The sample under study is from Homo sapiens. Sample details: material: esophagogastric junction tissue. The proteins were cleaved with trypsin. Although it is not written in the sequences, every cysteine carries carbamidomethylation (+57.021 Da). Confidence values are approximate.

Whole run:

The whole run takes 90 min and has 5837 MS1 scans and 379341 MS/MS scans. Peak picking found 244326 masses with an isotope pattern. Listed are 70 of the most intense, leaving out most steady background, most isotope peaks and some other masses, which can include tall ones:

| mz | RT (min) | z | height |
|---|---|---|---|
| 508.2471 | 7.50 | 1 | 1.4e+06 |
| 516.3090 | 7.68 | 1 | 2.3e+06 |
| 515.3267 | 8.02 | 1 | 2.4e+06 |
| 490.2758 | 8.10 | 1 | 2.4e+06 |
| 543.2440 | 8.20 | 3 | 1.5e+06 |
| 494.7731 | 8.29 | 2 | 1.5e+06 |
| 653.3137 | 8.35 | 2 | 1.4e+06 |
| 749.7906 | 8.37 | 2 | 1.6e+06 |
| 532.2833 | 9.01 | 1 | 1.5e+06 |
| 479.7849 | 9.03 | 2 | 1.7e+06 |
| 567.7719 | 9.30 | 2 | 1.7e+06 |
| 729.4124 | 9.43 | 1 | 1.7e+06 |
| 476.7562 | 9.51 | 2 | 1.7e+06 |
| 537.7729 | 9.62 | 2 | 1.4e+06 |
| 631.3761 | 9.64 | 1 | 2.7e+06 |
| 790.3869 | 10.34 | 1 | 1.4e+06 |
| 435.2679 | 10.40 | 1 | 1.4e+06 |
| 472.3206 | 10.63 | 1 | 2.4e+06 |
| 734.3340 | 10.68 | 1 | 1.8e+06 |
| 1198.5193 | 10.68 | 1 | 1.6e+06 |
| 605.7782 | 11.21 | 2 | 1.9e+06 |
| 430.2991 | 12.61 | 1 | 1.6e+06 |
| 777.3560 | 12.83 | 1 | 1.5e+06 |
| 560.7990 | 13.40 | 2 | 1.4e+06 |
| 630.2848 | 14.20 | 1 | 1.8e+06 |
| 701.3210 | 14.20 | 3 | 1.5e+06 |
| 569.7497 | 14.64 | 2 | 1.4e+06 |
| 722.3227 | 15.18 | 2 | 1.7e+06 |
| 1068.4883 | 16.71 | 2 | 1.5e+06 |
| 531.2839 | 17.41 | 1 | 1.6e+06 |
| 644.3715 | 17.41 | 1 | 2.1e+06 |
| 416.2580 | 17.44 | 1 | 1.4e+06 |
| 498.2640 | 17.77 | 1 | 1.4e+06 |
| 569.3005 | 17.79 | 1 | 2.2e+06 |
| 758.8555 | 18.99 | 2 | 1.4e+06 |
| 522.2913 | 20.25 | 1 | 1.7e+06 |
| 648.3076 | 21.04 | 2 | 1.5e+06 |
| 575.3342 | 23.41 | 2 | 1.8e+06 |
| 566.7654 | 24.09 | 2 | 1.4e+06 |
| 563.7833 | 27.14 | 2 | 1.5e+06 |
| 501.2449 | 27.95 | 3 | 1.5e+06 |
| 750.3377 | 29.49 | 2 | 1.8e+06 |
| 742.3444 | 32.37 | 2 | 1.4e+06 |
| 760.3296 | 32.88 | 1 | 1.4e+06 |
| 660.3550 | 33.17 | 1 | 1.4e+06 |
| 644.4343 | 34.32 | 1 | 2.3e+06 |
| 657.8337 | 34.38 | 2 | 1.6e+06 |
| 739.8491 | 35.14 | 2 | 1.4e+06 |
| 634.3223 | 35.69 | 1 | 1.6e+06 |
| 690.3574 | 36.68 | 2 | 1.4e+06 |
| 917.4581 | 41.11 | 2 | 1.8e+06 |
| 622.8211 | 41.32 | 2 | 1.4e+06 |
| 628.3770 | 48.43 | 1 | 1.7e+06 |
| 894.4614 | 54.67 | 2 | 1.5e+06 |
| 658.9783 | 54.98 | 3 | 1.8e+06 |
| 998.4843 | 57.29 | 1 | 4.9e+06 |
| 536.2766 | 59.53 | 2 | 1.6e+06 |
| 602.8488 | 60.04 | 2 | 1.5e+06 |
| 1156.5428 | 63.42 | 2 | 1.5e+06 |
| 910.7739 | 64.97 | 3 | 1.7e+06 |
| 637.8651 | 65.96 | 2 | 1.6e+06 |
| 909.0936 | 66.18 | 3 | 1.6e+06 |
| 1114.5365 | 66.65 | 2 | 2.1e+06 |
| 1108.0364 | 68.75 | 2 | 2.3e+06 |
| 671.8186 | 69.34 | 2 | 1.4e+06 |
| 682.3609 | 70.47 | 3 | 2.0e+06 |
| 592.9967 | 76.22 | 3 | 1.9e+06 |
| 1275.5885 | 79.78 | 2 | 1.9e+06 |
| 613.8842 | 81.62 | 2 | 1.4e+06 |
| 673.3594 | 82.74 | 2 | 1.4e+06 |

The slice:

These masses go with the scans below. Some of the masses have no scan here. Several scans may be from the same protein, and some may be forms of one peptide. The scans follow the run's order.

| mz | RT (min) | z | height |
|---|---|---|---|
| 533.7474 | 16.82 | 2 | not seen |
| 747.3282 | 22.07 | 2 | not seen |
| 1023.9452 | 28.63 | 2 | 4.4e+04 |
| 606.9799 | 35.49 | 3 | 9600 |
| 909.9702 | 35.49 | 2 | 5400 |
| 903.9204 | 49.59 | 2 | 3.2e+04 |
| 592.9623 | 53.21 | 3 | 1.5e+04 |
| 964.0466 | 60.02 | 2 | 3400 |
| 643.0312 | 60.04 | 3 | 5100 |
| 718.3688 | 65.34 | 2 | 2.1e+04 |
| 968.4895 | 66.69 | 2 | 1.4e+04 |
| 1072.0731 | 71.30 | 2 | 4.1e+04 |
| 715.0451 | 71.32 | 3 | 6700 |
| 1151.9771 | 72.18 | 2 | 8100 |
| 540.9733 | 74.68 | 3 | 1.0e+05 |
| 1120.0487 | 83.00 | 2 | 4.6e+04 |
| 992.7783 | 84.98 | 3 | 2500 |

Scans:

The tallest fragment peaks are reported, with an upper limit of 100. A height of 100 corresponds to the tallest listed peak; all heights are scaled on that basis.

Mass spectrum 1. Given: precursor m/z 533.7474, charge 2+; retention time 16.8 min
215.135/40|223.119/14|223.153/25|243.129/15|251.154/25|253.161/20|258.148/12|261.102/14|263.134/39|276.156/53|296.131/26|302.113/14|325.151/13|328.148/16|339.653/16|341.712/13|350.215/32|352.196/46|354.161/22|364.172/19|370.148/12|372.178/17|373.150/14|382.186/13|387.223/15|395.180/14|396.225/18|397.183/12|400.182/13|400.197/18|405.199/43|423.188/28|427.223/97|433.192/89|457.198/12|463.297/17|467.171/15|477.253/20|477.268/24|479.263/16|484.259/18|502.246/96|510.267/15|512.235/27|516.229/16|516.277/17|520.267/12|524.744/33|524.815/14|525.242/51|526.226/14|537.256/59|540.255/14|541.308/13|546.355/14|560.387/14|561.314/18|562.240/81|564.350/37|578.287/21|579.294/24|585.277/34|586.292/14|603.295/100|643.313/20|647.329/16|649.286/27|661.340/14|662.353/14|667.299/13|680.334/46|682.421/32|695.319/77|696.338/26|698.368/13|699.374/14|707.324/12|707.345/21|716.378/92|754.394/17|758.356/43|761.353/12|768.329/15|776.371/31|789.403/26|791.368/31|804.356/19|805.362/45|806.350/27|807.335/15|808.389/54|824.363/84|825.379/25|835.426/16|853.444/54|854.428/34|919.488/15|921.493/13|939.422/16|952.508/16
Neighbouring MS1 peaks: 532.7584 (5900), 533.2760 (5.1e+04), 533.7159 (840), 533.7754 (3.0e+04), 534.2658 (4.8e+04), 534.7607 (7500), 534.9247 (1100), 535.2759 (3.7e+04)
Marked peaks: 263.134 = y2 | 400.197 = y3 | 537.256 = y4 | 695.319 = y6 | 824.363 = y7 | 243.129 = b2 | 372.178 = b3 | 667.299 = b6 | 804.356 = b7 | 382.186 = y3-18 | 806.350 = y7-18 | 354.161 = b3-18 | 512.235 = b5-18 | 649.286 = b6-18 | 325.151 = b6-18^2+ | 215.135 = a2 | 524.744 = p-18^2+ | 525.242 = p-17^2+ | 296.131 = internal SAH | 433.192 = internal SAHH
Ranking:
  ELESAHHPF, secure
From: Aspartate--tRNA ligase, mitochondrial (DARS2, Q6PI48)

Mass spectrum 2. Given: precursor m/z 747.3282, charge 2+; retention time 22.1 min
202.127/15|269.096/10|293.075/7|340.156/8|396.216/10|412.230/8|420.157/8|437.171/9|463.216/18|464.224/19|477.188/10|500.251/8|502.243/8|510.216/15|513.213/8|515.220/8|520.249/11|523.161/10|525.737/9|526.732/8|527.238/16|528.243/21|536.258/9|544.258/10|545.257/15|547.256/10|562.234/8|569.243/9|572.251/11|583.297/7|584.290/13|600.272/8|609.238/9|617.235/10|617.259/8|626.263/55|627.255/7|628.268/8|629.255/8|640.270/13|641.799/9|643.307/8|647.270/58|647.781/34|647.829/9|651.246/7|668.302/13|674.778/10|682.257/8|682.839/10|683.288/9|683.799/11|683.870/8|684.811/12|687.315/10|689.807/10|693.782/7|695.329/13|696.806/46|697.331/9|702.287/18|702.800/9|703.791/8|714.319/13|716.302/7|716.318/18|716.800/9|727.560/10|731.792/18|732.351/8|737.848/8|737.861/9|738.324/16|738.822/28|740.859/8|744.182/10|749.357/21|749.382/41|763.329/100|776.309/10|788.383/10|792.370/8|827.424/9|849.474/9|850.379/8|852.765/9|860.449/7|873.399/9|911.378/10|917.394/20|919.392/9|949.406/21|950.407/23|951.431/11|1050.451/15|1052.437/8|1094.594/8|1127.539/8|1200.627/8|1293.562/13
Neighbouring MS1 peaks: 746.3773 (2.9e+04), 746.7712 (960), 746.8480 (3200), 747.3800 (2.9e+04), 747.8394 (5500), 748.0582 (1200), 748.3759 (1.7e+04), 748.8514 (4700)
Marked peaks: 569.243 = y4 | 626.263 = y5 | 763.329 = y6 | 949.406 = y7 | 1050.451 = y8 | 525.737 = y8^2+ | 1293.562 = y10 | 647.270 = y10^2+ | 696.806 = y11^2+ | 545.257 = b5 | 463.216 = b8^2+ | 609.238 = y5-17 | 527.238 = b5-18 | 714.319 = b6-17 | 850.379 = b7-18 | 738.324 = p-18^2+ | 738.822 = p-17^2+ | 950.407 = y7 M+1
Ranking:
  TVNETWHGSCFR, secure
From: LIM domain kinase 2 (LIMK2, P53671)

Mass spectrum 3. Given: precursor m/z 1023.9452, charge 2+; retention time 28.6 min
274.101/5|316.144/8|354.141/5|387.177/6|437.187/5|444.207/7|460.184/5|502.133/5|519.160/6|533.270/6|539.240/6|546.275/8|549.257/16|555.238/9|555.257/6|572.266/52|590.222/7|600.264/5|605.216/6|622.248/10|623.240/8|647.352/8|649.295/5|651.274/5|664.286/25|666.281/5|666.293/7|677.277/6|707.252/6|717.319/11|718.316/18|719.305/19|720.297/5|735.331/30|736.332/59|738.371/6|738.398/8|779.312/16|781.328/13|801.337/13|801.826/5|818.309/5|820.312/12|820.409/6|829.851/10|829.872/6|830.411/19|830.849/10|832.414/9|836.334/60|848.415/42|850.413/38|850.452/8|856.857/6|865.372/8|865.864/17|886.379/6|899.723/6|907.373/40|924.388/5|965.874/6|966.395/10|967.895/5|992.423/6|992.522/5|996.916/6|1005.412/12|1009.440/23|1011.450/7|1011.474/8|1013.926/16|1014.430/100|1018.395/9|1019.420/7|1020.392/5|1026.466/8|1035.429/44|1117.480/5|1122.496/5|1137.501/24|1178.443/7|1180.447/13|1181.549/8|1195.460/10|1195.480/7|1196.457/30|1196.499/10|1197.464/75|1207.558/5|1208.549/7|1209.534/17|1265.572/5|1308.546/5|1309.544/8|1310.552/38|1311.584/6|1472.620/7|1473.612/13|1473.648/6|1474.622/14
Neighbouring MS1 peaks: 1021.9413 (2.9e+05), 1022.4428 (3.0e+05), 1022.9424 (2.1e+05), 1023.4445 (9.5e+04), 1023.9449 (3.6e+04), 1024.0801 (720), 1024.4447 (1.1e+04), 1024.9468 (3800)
Marked peaks: nothing assigned
Ranking: no reliable match

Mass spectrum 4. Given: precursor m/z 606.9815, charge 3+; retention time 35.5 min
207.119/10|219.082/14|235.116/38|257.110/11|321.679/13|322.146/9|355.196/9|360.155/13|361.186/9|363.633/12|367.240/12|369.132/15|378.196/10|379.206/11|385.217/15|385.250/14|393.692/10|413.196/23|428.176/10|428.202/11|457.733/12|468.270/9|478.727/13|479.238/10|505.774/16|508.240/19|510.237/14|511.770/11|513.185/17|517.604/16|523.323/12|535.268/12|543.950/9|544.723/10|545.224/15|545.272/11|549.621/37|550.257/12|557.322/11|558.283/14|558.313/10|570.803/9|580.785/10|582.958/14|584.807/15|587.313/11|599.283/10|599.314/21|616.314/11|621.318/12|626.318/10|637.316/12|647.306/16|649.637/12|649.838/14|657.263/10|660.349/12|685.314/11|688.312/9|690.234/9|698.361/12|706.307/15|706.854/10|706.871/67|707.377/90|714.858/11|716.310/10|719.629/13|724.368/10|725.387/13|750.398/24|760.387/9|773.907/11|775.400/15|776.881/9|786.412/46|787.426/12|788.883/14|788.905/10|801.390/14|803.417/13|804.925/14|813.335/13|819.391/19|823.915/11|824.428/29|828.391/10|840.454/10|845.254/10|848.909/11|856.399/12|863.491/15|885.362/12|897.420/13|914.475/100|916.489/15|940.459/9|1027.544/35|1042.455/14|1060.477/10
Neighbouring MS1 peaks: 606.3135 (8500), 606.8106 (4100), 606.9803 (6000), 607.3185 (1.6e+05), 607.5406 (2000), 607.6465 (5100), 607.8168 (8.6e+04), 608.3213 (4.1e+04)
Marked peaks: 637.316 = y5 | 750.398 = y6 | 863.491 = y7 | 557.322 = y9^2+ | 706.871 = y12^2+ | 775.400 = y13^2+ | 823.915 = y14^2+ | 549.621 = y14^3+ | 706.307 = b7 | 819.391 = b8 | 478.727 = b9^2+ | 535.268 = b10^2+ | 355.196 = y3-18 | 649.838 = y11-17^2+ | 698.361 = y12-17^2+ | 688.312 = b7-18 | 801.390 = b8-18 | 714.858 = b13-18^2+ | 707.377 = y12^2+ M+1
Ranking:
  TAPHPSDIHLLYTEPK, secure
From: Aspartate--tRNA ligase, mitochondrial (DARS2, Q6PI48)

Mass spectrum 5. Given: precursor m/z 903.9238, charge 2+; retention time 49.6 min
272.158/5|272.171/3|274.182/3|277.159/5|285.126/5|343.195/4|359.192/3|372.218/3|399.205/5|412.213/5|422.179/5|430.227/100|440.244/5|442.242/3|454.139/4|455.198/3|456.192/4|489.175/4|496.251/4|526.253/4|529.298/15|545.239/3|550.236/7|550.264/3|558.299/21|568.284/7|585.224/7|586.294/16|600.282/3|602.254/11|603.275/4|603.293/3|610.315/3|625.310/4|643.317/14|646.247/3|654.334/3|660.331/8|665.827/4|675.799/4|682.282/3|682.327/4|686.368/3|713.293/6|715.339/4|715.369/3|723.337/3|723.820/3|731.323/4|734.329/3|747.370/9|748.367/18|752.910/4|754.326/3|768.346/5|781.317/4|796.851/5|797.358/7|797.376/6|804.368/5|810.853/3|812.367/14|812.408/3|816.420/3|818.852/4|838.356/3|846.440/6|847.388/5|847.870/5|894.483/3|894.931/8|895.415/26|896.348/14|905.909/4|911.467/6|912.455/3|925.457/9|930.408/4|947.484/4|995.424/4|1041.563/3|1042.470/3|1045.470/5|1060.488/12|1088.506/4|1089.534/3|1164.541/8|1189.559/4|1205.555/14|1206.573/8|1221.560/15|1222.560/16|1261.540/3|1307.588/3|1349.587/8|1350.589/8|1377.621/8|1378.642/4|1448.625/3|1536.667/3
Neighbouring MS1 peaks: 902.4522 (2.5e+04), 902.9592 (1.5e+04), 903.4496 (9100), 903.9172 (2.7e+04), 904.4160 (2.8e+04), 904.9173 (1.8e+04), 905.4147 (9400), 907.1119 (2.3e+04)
Marked peaks: 430.227 = y4 | 529.298 = y5 | 660.331 = y6 | 747.370 = y7 | 846.440 = y8 | 947.484 = y9 | 1164.541 = y11 | 1221.560 = y12 | 768.346 = y15^2+ | 796.851 = y16^2+ | 847.388 = y17^2+ | 272.158 = b3 | 343.195 = b4 | 586.294 = b6 | 643.317 = b7 | 1060.488 = b11 | 1377.621 = b14 | 412.213 = y4-18 | 723.820 = y14-18^2+ | 568.284 = b6-18 | 625.310 = b7-18 | 682.327 = b8-18 | 1042.470 = b11-18 | 558.299 = a6 | 894.931 = p-18^2+ | 895.415 = p-17^2+ | 399.205 = internal MVPA | 797.358 = y16^2+ M+1 | 1222.560 = y12 M+1
Ranking:
  LTGAGWGGCTVSMVPADK, secure
From: N-acetylgalactosamine kinase (GALK2, Q01415)
Another precursor seems to contribute: GIGMNEPLVDCEGYPR, 2+, precursor 903.91. Ions: 272.171 = y2 | 602.254 = b6 | 896.348 = y7 | 911.467 = b9 | 995.424 = y8 | 1205.555 = y10

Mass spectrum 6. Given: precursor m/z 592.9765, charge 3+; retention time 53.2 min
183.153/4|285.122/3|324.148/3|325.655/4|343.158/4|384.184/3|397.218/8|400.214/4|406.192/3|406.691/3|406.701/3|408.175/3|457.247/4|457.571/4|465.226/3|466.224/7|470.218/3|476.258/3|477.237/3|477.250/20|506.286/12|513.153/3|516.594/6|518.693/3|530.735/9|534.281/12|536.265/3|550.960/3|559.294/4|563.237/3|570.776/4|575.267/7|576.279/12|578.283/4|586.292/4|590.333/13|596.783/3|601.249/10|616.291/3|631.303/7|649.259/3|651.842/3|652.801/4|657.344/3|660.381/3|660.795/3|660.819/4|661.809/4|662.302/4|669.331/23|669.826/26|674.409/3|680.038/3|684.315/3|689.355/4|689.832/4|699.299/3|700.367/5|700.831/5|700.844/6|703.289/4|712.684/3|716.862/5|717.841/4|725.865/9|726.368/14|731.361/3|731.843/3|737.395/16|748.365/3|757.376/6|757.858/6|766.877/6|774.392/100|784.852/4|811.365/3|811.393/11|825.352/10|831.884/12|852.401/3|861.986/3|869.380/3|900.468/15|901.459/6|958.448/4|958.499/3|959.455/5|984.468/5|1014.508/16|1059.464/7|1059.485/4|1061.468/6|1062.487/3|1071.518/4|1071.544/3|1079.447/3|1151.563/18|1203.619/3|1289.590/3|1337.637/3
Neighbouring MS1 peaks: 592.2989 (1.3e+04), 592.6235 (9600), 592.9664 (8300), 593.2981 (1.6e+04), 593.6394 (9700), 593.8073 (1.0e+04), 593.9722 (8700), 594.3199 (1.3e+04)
Marked peaks: 477.250 = y4 | 590.333 = y5 | 737.395 = y6 | 900.468 = y7 | 1014.508 = y8 | 1151.563 = y9 | 576.279 = y9^2+ | 1337.637 = y10 | 669.331 = y10^2+ | 725.865 = y11^2+ | 774.392 = y12^2+ | 516.594 = y12^3+ | 559.294 = y13^3+ | 660.819 = y10-17^2+ | 534.281 = internal PLWH | 601.249 = internal WHNY | 669.826 = y10^2+ M+1 | 726.368 = y11^2+ M+1
Ranking:
  TKPLWHNYFLCGLK, secure
From: N-acetylgalactosamine kinase (GALK2, Q01415)

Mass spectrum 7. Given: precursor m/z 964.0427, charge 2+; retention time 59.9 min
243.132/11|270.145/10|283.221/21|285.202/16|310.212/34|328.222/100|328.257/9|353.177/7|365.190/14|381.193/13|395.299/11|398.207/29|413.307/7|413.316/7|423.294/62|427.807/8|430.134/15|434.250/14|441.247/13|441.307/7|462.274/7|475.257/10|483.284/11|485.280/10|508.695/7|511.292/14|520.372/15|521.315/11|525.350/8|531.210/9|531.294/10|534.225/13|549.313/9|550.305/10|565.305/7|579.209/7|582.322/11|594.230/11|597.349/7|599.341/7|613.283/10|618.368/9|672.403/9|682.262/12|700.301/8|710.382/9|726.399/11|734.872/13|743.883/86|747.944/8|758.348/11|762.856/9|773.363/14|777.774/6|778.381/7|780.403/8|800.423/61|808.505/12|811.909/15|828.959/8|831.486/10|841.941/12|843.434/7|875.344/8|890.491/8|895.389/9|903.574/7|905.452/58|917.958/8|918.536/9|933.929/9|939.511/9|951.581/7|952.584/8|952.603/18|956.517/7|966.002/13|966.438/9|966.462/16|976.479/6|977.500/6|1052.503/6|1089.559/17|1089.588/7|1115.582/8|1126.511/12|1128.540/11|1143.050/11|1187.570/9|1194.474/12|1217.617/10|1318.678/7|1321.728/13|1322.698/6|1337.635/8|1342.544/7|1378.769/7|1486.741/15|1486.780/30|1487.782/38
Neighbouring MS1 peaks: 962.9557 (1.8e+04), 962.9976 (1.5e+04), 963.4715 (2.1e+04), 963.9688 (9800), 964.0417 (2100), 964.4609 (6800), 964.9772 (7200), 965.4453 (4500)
Marked peaks: 905.452 = y7 | 976.479 = y8 | 1089.559 = y9 | 1217.617 = y10 | 1318.678 = y11 | 1486.780 = y13 | 743.883 = y13^2+ | 800.423 = y14^2+ | 328.222 = b3 | 441.307 = b4 | 951.581 = b9 | 599.341 = y5-18 | 734.872 = y13-18^2+ | 841.941 = y15-18^2+ | 310.212 = b3-18 | 423.294 = b4-18 | 413.307 = a4 | 270.145 = internal PAT | 582.322 = internal PATQLA | 952.584 = b9 M+1 | 1487.782 = y13 M+1
Ranking:
  IITIPATQLAQCQLQTK, probable
From: ETS-related transcription factor Elf-2 (ELF2, Q15723)

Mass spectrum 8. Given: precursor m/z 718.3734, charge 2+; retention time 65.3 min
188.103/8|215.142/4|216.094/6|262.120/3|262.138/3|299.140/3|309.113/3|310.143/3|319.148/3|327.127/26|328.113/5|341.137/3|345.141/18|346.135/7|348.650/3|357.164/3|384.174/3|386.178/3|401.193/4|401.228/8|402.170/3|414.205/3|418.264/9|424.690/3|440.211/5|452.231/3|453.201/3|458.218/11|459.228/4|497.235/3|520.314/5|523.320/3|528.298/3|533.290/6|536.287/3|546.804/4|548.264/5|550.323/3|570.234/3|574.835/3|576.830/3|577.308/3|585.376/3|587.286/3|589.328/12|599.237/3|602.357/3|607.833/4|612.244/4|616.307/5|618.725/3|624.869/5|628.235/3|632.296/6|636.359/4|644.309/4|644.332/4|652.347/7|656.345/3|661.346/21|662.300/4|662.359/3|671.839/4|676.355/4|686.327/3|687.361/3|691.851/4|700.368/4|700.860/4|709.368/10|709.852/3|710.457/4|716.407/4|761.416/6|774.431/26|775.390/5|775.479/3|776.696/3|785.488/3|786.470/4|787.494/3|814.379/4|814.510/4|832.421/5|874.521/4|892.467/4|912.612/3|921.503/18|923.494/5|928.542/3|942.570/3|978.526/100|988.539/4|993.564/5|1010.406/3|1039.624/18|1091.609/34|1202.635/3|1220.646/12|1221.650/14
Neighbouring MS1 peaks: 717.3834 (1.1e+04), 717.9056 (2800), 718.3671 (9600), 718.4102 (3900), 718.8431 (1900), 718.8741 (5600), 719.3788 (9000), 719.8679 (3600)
Marked peaks: 418.264 = y4 | 533.290 = y5 | 661.346 = y6 | 774.431 = y7 | 921.503 = y8 | 978.526 = y9 | 1091.609 = y10 | 1220.646 = y11 | 216.094 = b2 | 345.141 = b3 | 458.218 = b4 | 662.300 = b6 | 775.390 = b7 | 644.332 = y6-17 | 1202.635 = y11-18 | 652.347 = y12-18^2+ | 327.127 = b3-18 | 328.113 = b3-17 | 440.211 = b4-18 | 497.235 = b5-18 | 644.309 = b6-18 | 188.103 = a2 | 709.368 = p-18^2+ | 709.852 = p-17^2+ | 1221.650 = y11 M+1
Ranking:
  NTEIGFLQDALSK, secure
From: Aspartate--tRNA ligase, mitochondrial (DARS2, Q6PI48)

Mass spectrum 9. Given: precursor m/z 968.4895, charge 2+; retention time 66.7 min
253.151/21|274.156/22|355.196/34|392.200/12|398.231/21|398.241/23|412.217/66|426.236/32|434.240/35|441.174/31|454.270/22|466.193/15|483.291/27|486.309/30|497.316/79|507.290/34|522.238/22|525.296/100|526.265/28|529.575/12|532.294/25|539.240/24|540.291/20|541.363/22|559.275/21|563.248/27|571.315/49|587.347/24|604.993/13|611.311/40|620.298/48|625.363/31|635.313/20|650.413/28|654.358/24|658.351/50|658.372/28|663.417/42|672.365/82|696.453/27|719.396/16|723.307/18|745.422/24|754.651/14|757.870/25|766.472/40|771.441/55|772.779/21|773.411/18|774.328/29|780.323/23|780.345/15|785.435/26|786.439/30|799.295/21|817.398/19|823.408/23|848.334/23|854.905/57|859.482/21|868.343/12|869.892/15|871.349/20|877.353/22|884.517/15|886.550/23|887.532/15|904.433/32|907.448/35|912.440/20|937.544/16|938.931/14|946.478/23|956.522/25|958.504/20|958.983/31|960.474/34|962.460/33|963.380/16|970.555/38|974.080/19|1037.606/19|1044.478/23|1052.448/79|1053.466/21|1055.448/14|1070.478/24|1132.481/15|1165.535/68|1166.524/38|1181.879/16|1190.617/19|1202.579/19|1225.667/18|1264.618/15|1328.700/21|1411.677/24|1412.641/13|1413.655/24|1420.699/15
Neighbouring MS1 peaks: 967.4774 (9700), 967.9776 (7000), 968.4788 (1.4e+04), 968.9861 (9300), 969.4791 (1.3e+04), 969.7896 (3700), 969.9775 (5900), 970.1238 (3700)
Marked peaks: 392.200 = y3 | 620.298 = y5 | 780.345 = y6 | 1052.448 = y9 | 1165.535 = y10 | 1264.618 = y11 | 1411.677 = y12 | 355.196 = b4 | 426.236 = b5 | 525.296 = b6 | 672.365 = b7 | 771.441 = b8 | 884.517 = b9 | 854.905 = y16-17^2+ | 507.290 = b6-18 | 654.358 = b7-18 | 937.544 = b10-18 | 398.241 = a5 | 412.217 = internal PSGAV
Ranking:
  LPSGAVFVIANSCVEMNK, secure
From: N-acetylgalactosamine kinase (GALK2, Q01415)

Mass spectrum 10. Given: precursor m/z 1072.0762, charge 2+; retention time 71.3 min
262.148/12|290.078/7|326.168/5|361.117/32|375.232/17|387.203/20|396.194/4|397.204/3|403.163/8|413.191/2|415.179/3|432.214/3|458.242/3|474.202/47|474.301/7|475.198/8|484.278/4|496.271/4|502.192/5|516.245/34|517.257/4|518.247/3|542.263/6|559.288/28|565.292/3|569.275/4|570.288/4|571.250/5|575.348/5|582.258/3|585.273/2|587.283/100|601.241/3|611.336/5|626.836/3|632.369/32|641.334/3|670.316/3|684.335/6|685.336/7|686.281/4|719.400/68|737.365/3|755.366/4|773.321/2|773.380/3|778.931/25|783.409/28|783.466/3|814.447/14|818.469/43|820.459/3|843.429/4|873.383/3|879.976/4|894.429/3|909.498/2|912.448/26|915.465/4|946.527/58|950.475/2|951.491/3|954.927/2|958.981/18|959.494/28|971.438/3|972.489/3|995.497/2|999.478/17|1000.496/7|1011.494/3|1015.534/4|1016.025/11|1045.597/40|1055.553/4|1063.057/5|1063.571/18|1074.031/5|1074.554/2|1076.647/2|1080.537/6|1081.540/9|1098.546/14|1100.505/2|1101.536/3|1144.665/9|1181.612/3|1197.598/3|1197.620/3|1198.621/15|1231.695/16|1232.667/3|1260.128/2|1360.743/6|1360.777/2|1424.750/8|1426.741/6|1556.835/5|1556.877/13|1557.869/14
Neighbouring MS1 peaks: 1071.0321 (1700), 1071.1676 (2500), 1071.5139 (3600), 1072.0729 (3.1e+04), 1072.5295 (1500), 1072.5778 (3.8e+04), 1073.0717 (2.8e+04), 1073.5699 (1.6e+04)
Marked peaks: 262.148 = y2 | 375.232 = y3 | 474.301 = y4 | 575.348 = y5 | 632.369 = y6 | 719.400 = y7 | 818.469 = y8 | 946.527 = y9 | 1045.597 = y10 | 1144.665 = y11 | 1231.695 = y12 | 1360.743 = y13 | 1556.877 = y15 | 778.931 = y15^2+ | 814.447 = y16^2+ | 958.981 = y18^2+ | 1015.534 = y19^2+ | 387.203 = b3 | 516.245 = b4 | 587.283 = b5 | 684.335 = b6 | 783.409 = b7 | 912.448 = b8 | 999.478 = b9 | 1098.546 = b10 | 1197.620 = b11 | 1424.750 = b13 | 950.475 = y18-17^2+ | 569.275 = b5-18 | 894.429 = b8-18 | 1080.537 = b10-18 | 559.288 = a5 | 1063.057 = p-18^2+ | 1063.571 = p-17^2+ | 290.078 = internal CE | 326.168 = internal PVE | 361.117 = internal CEA | 397.204 = internal EAPV | 403.163 = internal LCE | 474.202 = internal LCEA | 611.336 = internal PVESVV | 1557.869 = y15 M+1
Ranking:
  ILCEAPVESVVQVSGTVISR, secure
From: Aspartate--tRNA ligase, mitochondrial (DARS2, Q6PI48)

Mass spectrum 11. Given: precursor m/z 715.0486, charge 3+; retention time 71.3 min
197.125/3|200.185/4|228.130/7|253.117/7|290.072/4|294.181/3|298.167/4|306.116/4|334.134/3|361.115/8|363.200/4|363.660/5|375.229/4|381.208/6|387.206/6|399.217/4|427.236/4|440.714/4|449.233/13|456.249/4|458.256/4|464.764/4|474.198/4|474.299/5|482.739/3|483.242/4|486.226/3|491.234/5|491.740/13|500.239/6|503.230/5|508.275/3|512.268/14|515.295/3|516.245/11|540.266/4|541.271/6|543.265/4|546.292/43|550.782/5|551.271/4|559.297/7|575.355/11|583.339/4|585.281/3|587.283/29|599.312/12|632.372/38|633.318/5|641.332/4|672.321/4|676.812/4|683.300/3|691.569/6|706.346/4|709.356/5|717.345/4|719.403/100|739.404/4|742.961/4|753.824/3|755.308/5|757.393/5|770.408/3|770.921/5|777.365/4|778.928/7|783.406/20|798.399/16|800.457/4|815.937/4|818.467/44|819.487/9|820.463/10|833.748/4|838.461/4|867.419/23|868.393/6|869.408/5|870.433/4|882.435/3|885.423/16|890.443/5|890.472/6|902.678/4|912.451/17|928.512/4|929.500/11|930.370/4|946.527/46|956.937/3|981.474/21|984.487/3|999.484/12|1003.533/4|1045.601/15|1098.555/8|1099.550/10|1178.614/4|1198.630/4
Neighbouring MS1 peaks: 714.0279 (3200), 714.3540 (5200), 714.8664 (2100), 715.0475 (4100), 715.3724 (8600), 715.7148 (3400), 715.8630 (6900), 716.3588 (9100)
The same neutral mass as scan 10, in a different charge state and at about the same time. Shared peaks include that scan's y4, y5, y6, y7, y8, y9, y10 and y15^2+.
Marked peaks: 375.229 = y3 | 474.299 = y4 | 575.355 = y5 | 632.372 = y6 | 719.403 = y7 | 818.467 = y8 | 946.527 = y9 | 1045.601 = y10 | 778.928 = y15^2+ | 387.206 = b3 | 516.245 = b4 | 587.283 = b5 | 783.406 = b7 | 912.451 = b8 | 999.484 = b9 | 1098.555 = b10 | 800.457 = y8-18 | 928.512 = y9-18 | 929.500 = y9-17 | 464.764 = y9-18^2+ | 770.408 = y15-17^2+ | 981.474 = b9-18 | 361.115 = internal CEA | 474.198 = internal LCEA | 512.268 = internal PVESV | 1099.550 = b10 M+1
Ranking:
  ILCEAPVESVVQVSGTVISR, secure
From: Aspartate--tRNA ligase, mitochondrial (DARS2, Q6PI48)

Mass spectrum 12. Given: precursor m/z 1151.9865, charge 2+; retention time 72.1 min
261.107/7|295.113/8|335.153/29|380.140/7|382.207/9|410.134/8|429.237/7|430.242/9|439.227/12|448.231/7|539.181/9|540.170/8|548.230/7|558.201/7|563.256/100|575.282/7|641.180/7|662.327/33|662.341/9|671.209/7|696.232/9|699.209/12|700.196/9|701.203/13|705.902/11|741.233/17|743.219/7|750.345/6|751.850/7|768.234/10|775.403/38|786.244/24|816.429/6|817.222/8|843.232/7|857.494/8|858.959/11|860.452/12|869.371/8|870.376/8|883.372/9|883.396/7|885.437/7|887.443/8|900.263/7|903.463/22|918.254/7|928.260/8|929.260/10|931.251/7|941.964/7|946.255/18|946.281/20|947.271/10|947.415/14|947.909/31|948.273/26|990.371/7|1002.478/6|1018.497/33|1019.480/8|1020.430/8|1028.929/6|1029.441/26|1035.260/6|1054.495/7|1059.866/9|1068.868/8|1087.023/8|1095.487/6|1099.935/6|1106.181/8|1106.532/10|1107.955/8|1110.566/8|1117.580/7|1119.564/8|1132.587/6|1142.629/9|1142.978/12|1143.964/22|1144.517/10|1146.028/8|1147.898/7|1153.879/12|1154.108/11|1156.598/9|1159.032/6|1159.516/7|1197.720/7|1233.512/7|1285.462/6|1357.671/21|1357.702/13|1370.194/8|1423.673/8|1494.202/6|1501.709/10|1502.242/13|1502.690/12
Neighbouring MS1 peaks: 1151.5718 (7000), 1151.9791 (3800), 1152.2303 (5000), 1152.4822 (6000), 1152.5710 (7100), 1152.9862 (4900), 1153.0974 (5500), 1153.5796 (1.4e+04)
Marked peaks: 335.153 = y2 | 448.231 = y3 | 563.256 = y4 | 662.327 = y5 | 775.403 = y6 | 903.463 = y7 | 1018.497 = y8 | 1357.671 = y11 | 947.415 = y15^2+ | 1028.929 = y16^2+ | 410.134 = b3 | 539.181 = b4 | 699.209 = b5 | 786.244 = b6 | 946.281 = b7 | 1285.462 = b10 | 750.345 = y12-18^2+ | 1020.430 = y16-17^2+ | 768.234 = b6-18 | 928.260 = b7-18 | 671.209 = a5 | 1142.978 = p-18^2+ | 540.170 = internal YECS | 947.909 = y15^2+ M+1
Ranking:
  DMYECSCPELDQLVDICR, probable
From: N-acetylgalactosamine kinase (GALK2, Q01415)

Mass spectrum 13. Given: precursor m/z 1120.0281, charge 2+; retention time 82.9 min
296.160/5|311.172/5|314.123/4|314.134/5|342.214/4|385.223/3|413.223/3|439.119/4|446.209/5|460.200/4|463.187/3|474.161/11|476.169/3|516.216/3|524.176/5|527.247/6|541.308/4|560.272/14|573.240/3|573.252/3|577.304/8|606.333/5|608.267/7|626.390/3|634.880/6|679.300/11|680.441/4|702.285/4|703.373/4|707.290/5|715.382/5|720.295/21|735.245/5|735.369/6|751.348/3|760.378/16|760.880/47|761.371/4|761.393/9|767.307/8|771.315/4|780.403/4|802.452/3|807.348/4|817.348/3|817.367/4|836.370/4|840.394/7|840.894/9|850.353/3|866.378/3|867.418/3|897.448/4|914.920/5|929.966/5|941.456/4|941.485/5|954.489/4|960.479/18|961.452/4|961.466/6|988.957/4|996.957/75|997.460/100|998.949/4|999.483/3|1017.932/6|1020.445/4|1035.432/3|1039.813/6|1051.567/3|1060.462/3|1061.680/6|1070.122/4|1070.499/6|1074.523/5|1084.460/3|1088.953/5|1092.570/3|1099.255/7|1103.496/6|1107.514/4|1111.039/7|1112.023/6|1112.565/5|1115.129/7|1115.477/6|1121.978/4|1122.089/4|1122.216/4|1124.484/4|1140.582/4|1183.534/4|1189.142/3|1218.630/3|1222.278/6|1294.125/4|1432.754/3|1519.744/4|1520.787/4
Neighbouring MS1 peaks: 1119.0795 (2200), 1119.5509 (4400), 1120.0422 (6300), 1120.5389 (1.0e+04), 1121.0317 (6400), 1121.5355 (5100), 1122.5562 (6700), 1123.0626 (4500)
Marked peaks: 608.267 = y4 | 679.300 = y5 | 960.479 = y8 | 1519.744 = y13 | 760.378 = y13^2+ | 840.394 = y14^2+ | 996.957 = y17^2+ | 560.272 = b5 | 720.295 = b6 | 817.348 = b7 | 702.285 = b6-18 | 1111.039 = p-18^2+ | 314.134 = internal PTD | 474.161 = internal PTDC | 840.894 = y14^2+ M+1 | 997.460 = y17^2+ M+1
Ranking:
  FVPTDCPPAFFPLAAICCR, probable
From: LIM domain kinase 2 (LIMK2, P53671)

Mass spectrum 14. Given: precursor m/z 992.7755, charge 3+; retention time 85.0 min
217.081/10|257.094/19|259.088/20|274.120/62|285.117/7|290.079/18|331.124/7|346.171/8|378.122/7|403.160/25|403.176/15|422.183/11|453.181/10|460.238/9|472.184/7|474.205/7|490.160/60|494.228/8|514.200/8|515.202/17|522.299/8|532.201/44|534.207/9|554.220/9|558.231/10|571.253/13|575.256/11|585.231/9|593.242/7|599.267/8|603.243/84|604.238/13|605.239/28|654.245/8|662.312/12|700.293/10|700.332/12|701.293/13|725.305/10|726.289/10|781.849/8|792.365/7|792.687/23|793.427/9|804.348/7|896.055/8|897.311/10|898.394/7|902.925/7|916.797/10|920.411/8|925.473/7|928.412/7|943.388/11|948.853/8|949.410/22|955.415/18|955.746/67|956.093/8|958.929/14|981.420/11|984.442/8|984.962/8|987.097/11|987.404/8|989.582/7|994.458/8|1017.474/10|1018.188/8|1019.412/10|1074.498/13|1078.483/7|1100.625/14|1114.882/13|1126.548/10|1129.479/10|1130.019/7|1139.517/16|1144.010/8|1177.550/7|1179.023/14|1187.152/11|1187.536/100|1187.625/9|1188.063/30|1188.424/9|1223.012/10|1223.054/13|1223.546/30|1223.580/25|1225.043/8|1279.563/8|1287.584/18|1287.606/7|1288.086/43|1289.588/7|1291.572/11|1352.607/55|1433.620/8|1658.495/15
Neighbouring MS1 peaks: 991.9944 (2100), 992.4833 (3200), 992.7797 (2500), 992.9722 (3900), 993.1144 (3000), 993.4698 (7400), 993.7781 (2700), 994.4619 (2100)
Marked peaks: 422.183 = y3 | 453.181 = y7^2+ | 1019.412 = y8 | 725.305 = y12^2+ | 781.849 = y13^2+ | 1017.474 = y17^2+ | 1074.498 = y18^2+ | 1187.536 = y20^2+ | 1223.054 = y21^2+ | 1287.584 = y22^2+ | 274.120 = b2 | 403.160 = b3 | 532.201 = b4 | 603.243 = b5 | 700.293 = b6 | 943.388 = b8 | 1130.019 = y19-18^2+ | 1179.023 = y20-17^2+ | 514.200 = b4-18 | 585.231 = b5-18 | 987.097 = p-17^3+ | 472.184 = internal PENM | 490.160 = internal CEEA | 571.253 = internal PENMV | 1223.546 = y21^2+ M+1 | 1288.086 = y22^2+ M+1
Ranking:
  ICEEAPENMVQLLGELMNQSHMSCR, secure
From: N-acetylgalactosamine kinase (GALK2, Q01415)

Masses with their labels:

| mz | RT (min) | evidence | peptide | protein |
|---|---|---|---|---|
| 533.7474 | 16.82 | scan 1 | ELESAHHPF | DARS2 |
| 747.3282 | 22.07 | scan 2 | TVNETWHGSCFR | LIMK2 |
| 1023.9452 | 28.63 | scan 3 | unknown | - |
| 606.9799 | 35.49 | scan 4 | TAPHPSDIHLLYTEPK | DARS2 |
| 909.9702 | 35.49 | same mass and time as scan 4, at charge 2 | TAPHPSDIHLLYTEPK | DARS2 |
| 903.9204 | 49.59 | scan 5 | LTGAGWGGCTVSMVPADK | GALK2 |
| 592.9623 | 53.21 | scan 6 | TKPLWHNYFLCGLK | GALK2 |
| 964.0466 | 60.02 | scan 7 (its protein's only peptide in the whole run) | IITIPATQLAQCQLQTK | ELF2 (rests on one peptide) |
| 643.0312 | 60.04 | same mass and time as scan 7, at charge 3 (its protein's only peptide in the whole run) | IITIPATQLAQCQLQTK | ELF2 (rests on one peptide) |
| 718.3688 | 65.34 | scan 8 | NTEIGFLQDALSK | DARS2 |
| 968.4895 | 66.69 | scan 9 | LPSGAVFVIANSCVEMNK | GALK2 |
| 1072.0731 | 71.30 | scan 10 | ILCEAPVESVVQVSGTVISR | DARS2 |
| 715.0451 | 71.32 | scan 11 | ILCEAPVESVVQVSGTVISR | DARS2 |
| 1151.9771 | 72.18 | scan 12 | DMYECSCPELDQLVDICR | GALK2 |
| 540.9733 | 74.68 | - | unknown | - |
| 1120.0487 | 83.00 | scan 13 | FVPTDCPPAFFPLAAICCR | LIMK2 |
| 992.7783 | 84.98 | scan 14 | ICEEAPENMVQLLGELMNQSHMSCR | GALK2 |

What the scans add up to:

- Scans 1, 4, 8, 10 and 11: 4 peptides of Aspartate--tRNA ligase, mitochondrial (DARS2, Q6PI48). These scans cover residues 106-125, 350-362 and 496-520 of its 645 residues.
- Scans 2 and 13: 2 peptides of LIM domain kinase 2 (LIMK2, P53671). These scans cover residues 28-39 and 567-585 of its 638 residues.
- Scans 5, 6, 9, 12 and 14: 5 peptides of N-acetylgalactosamine kinase (GALK2, Q01415). These scans cover residues 103-116, 217-234, 348-390 and 399-416 of its 458 residues.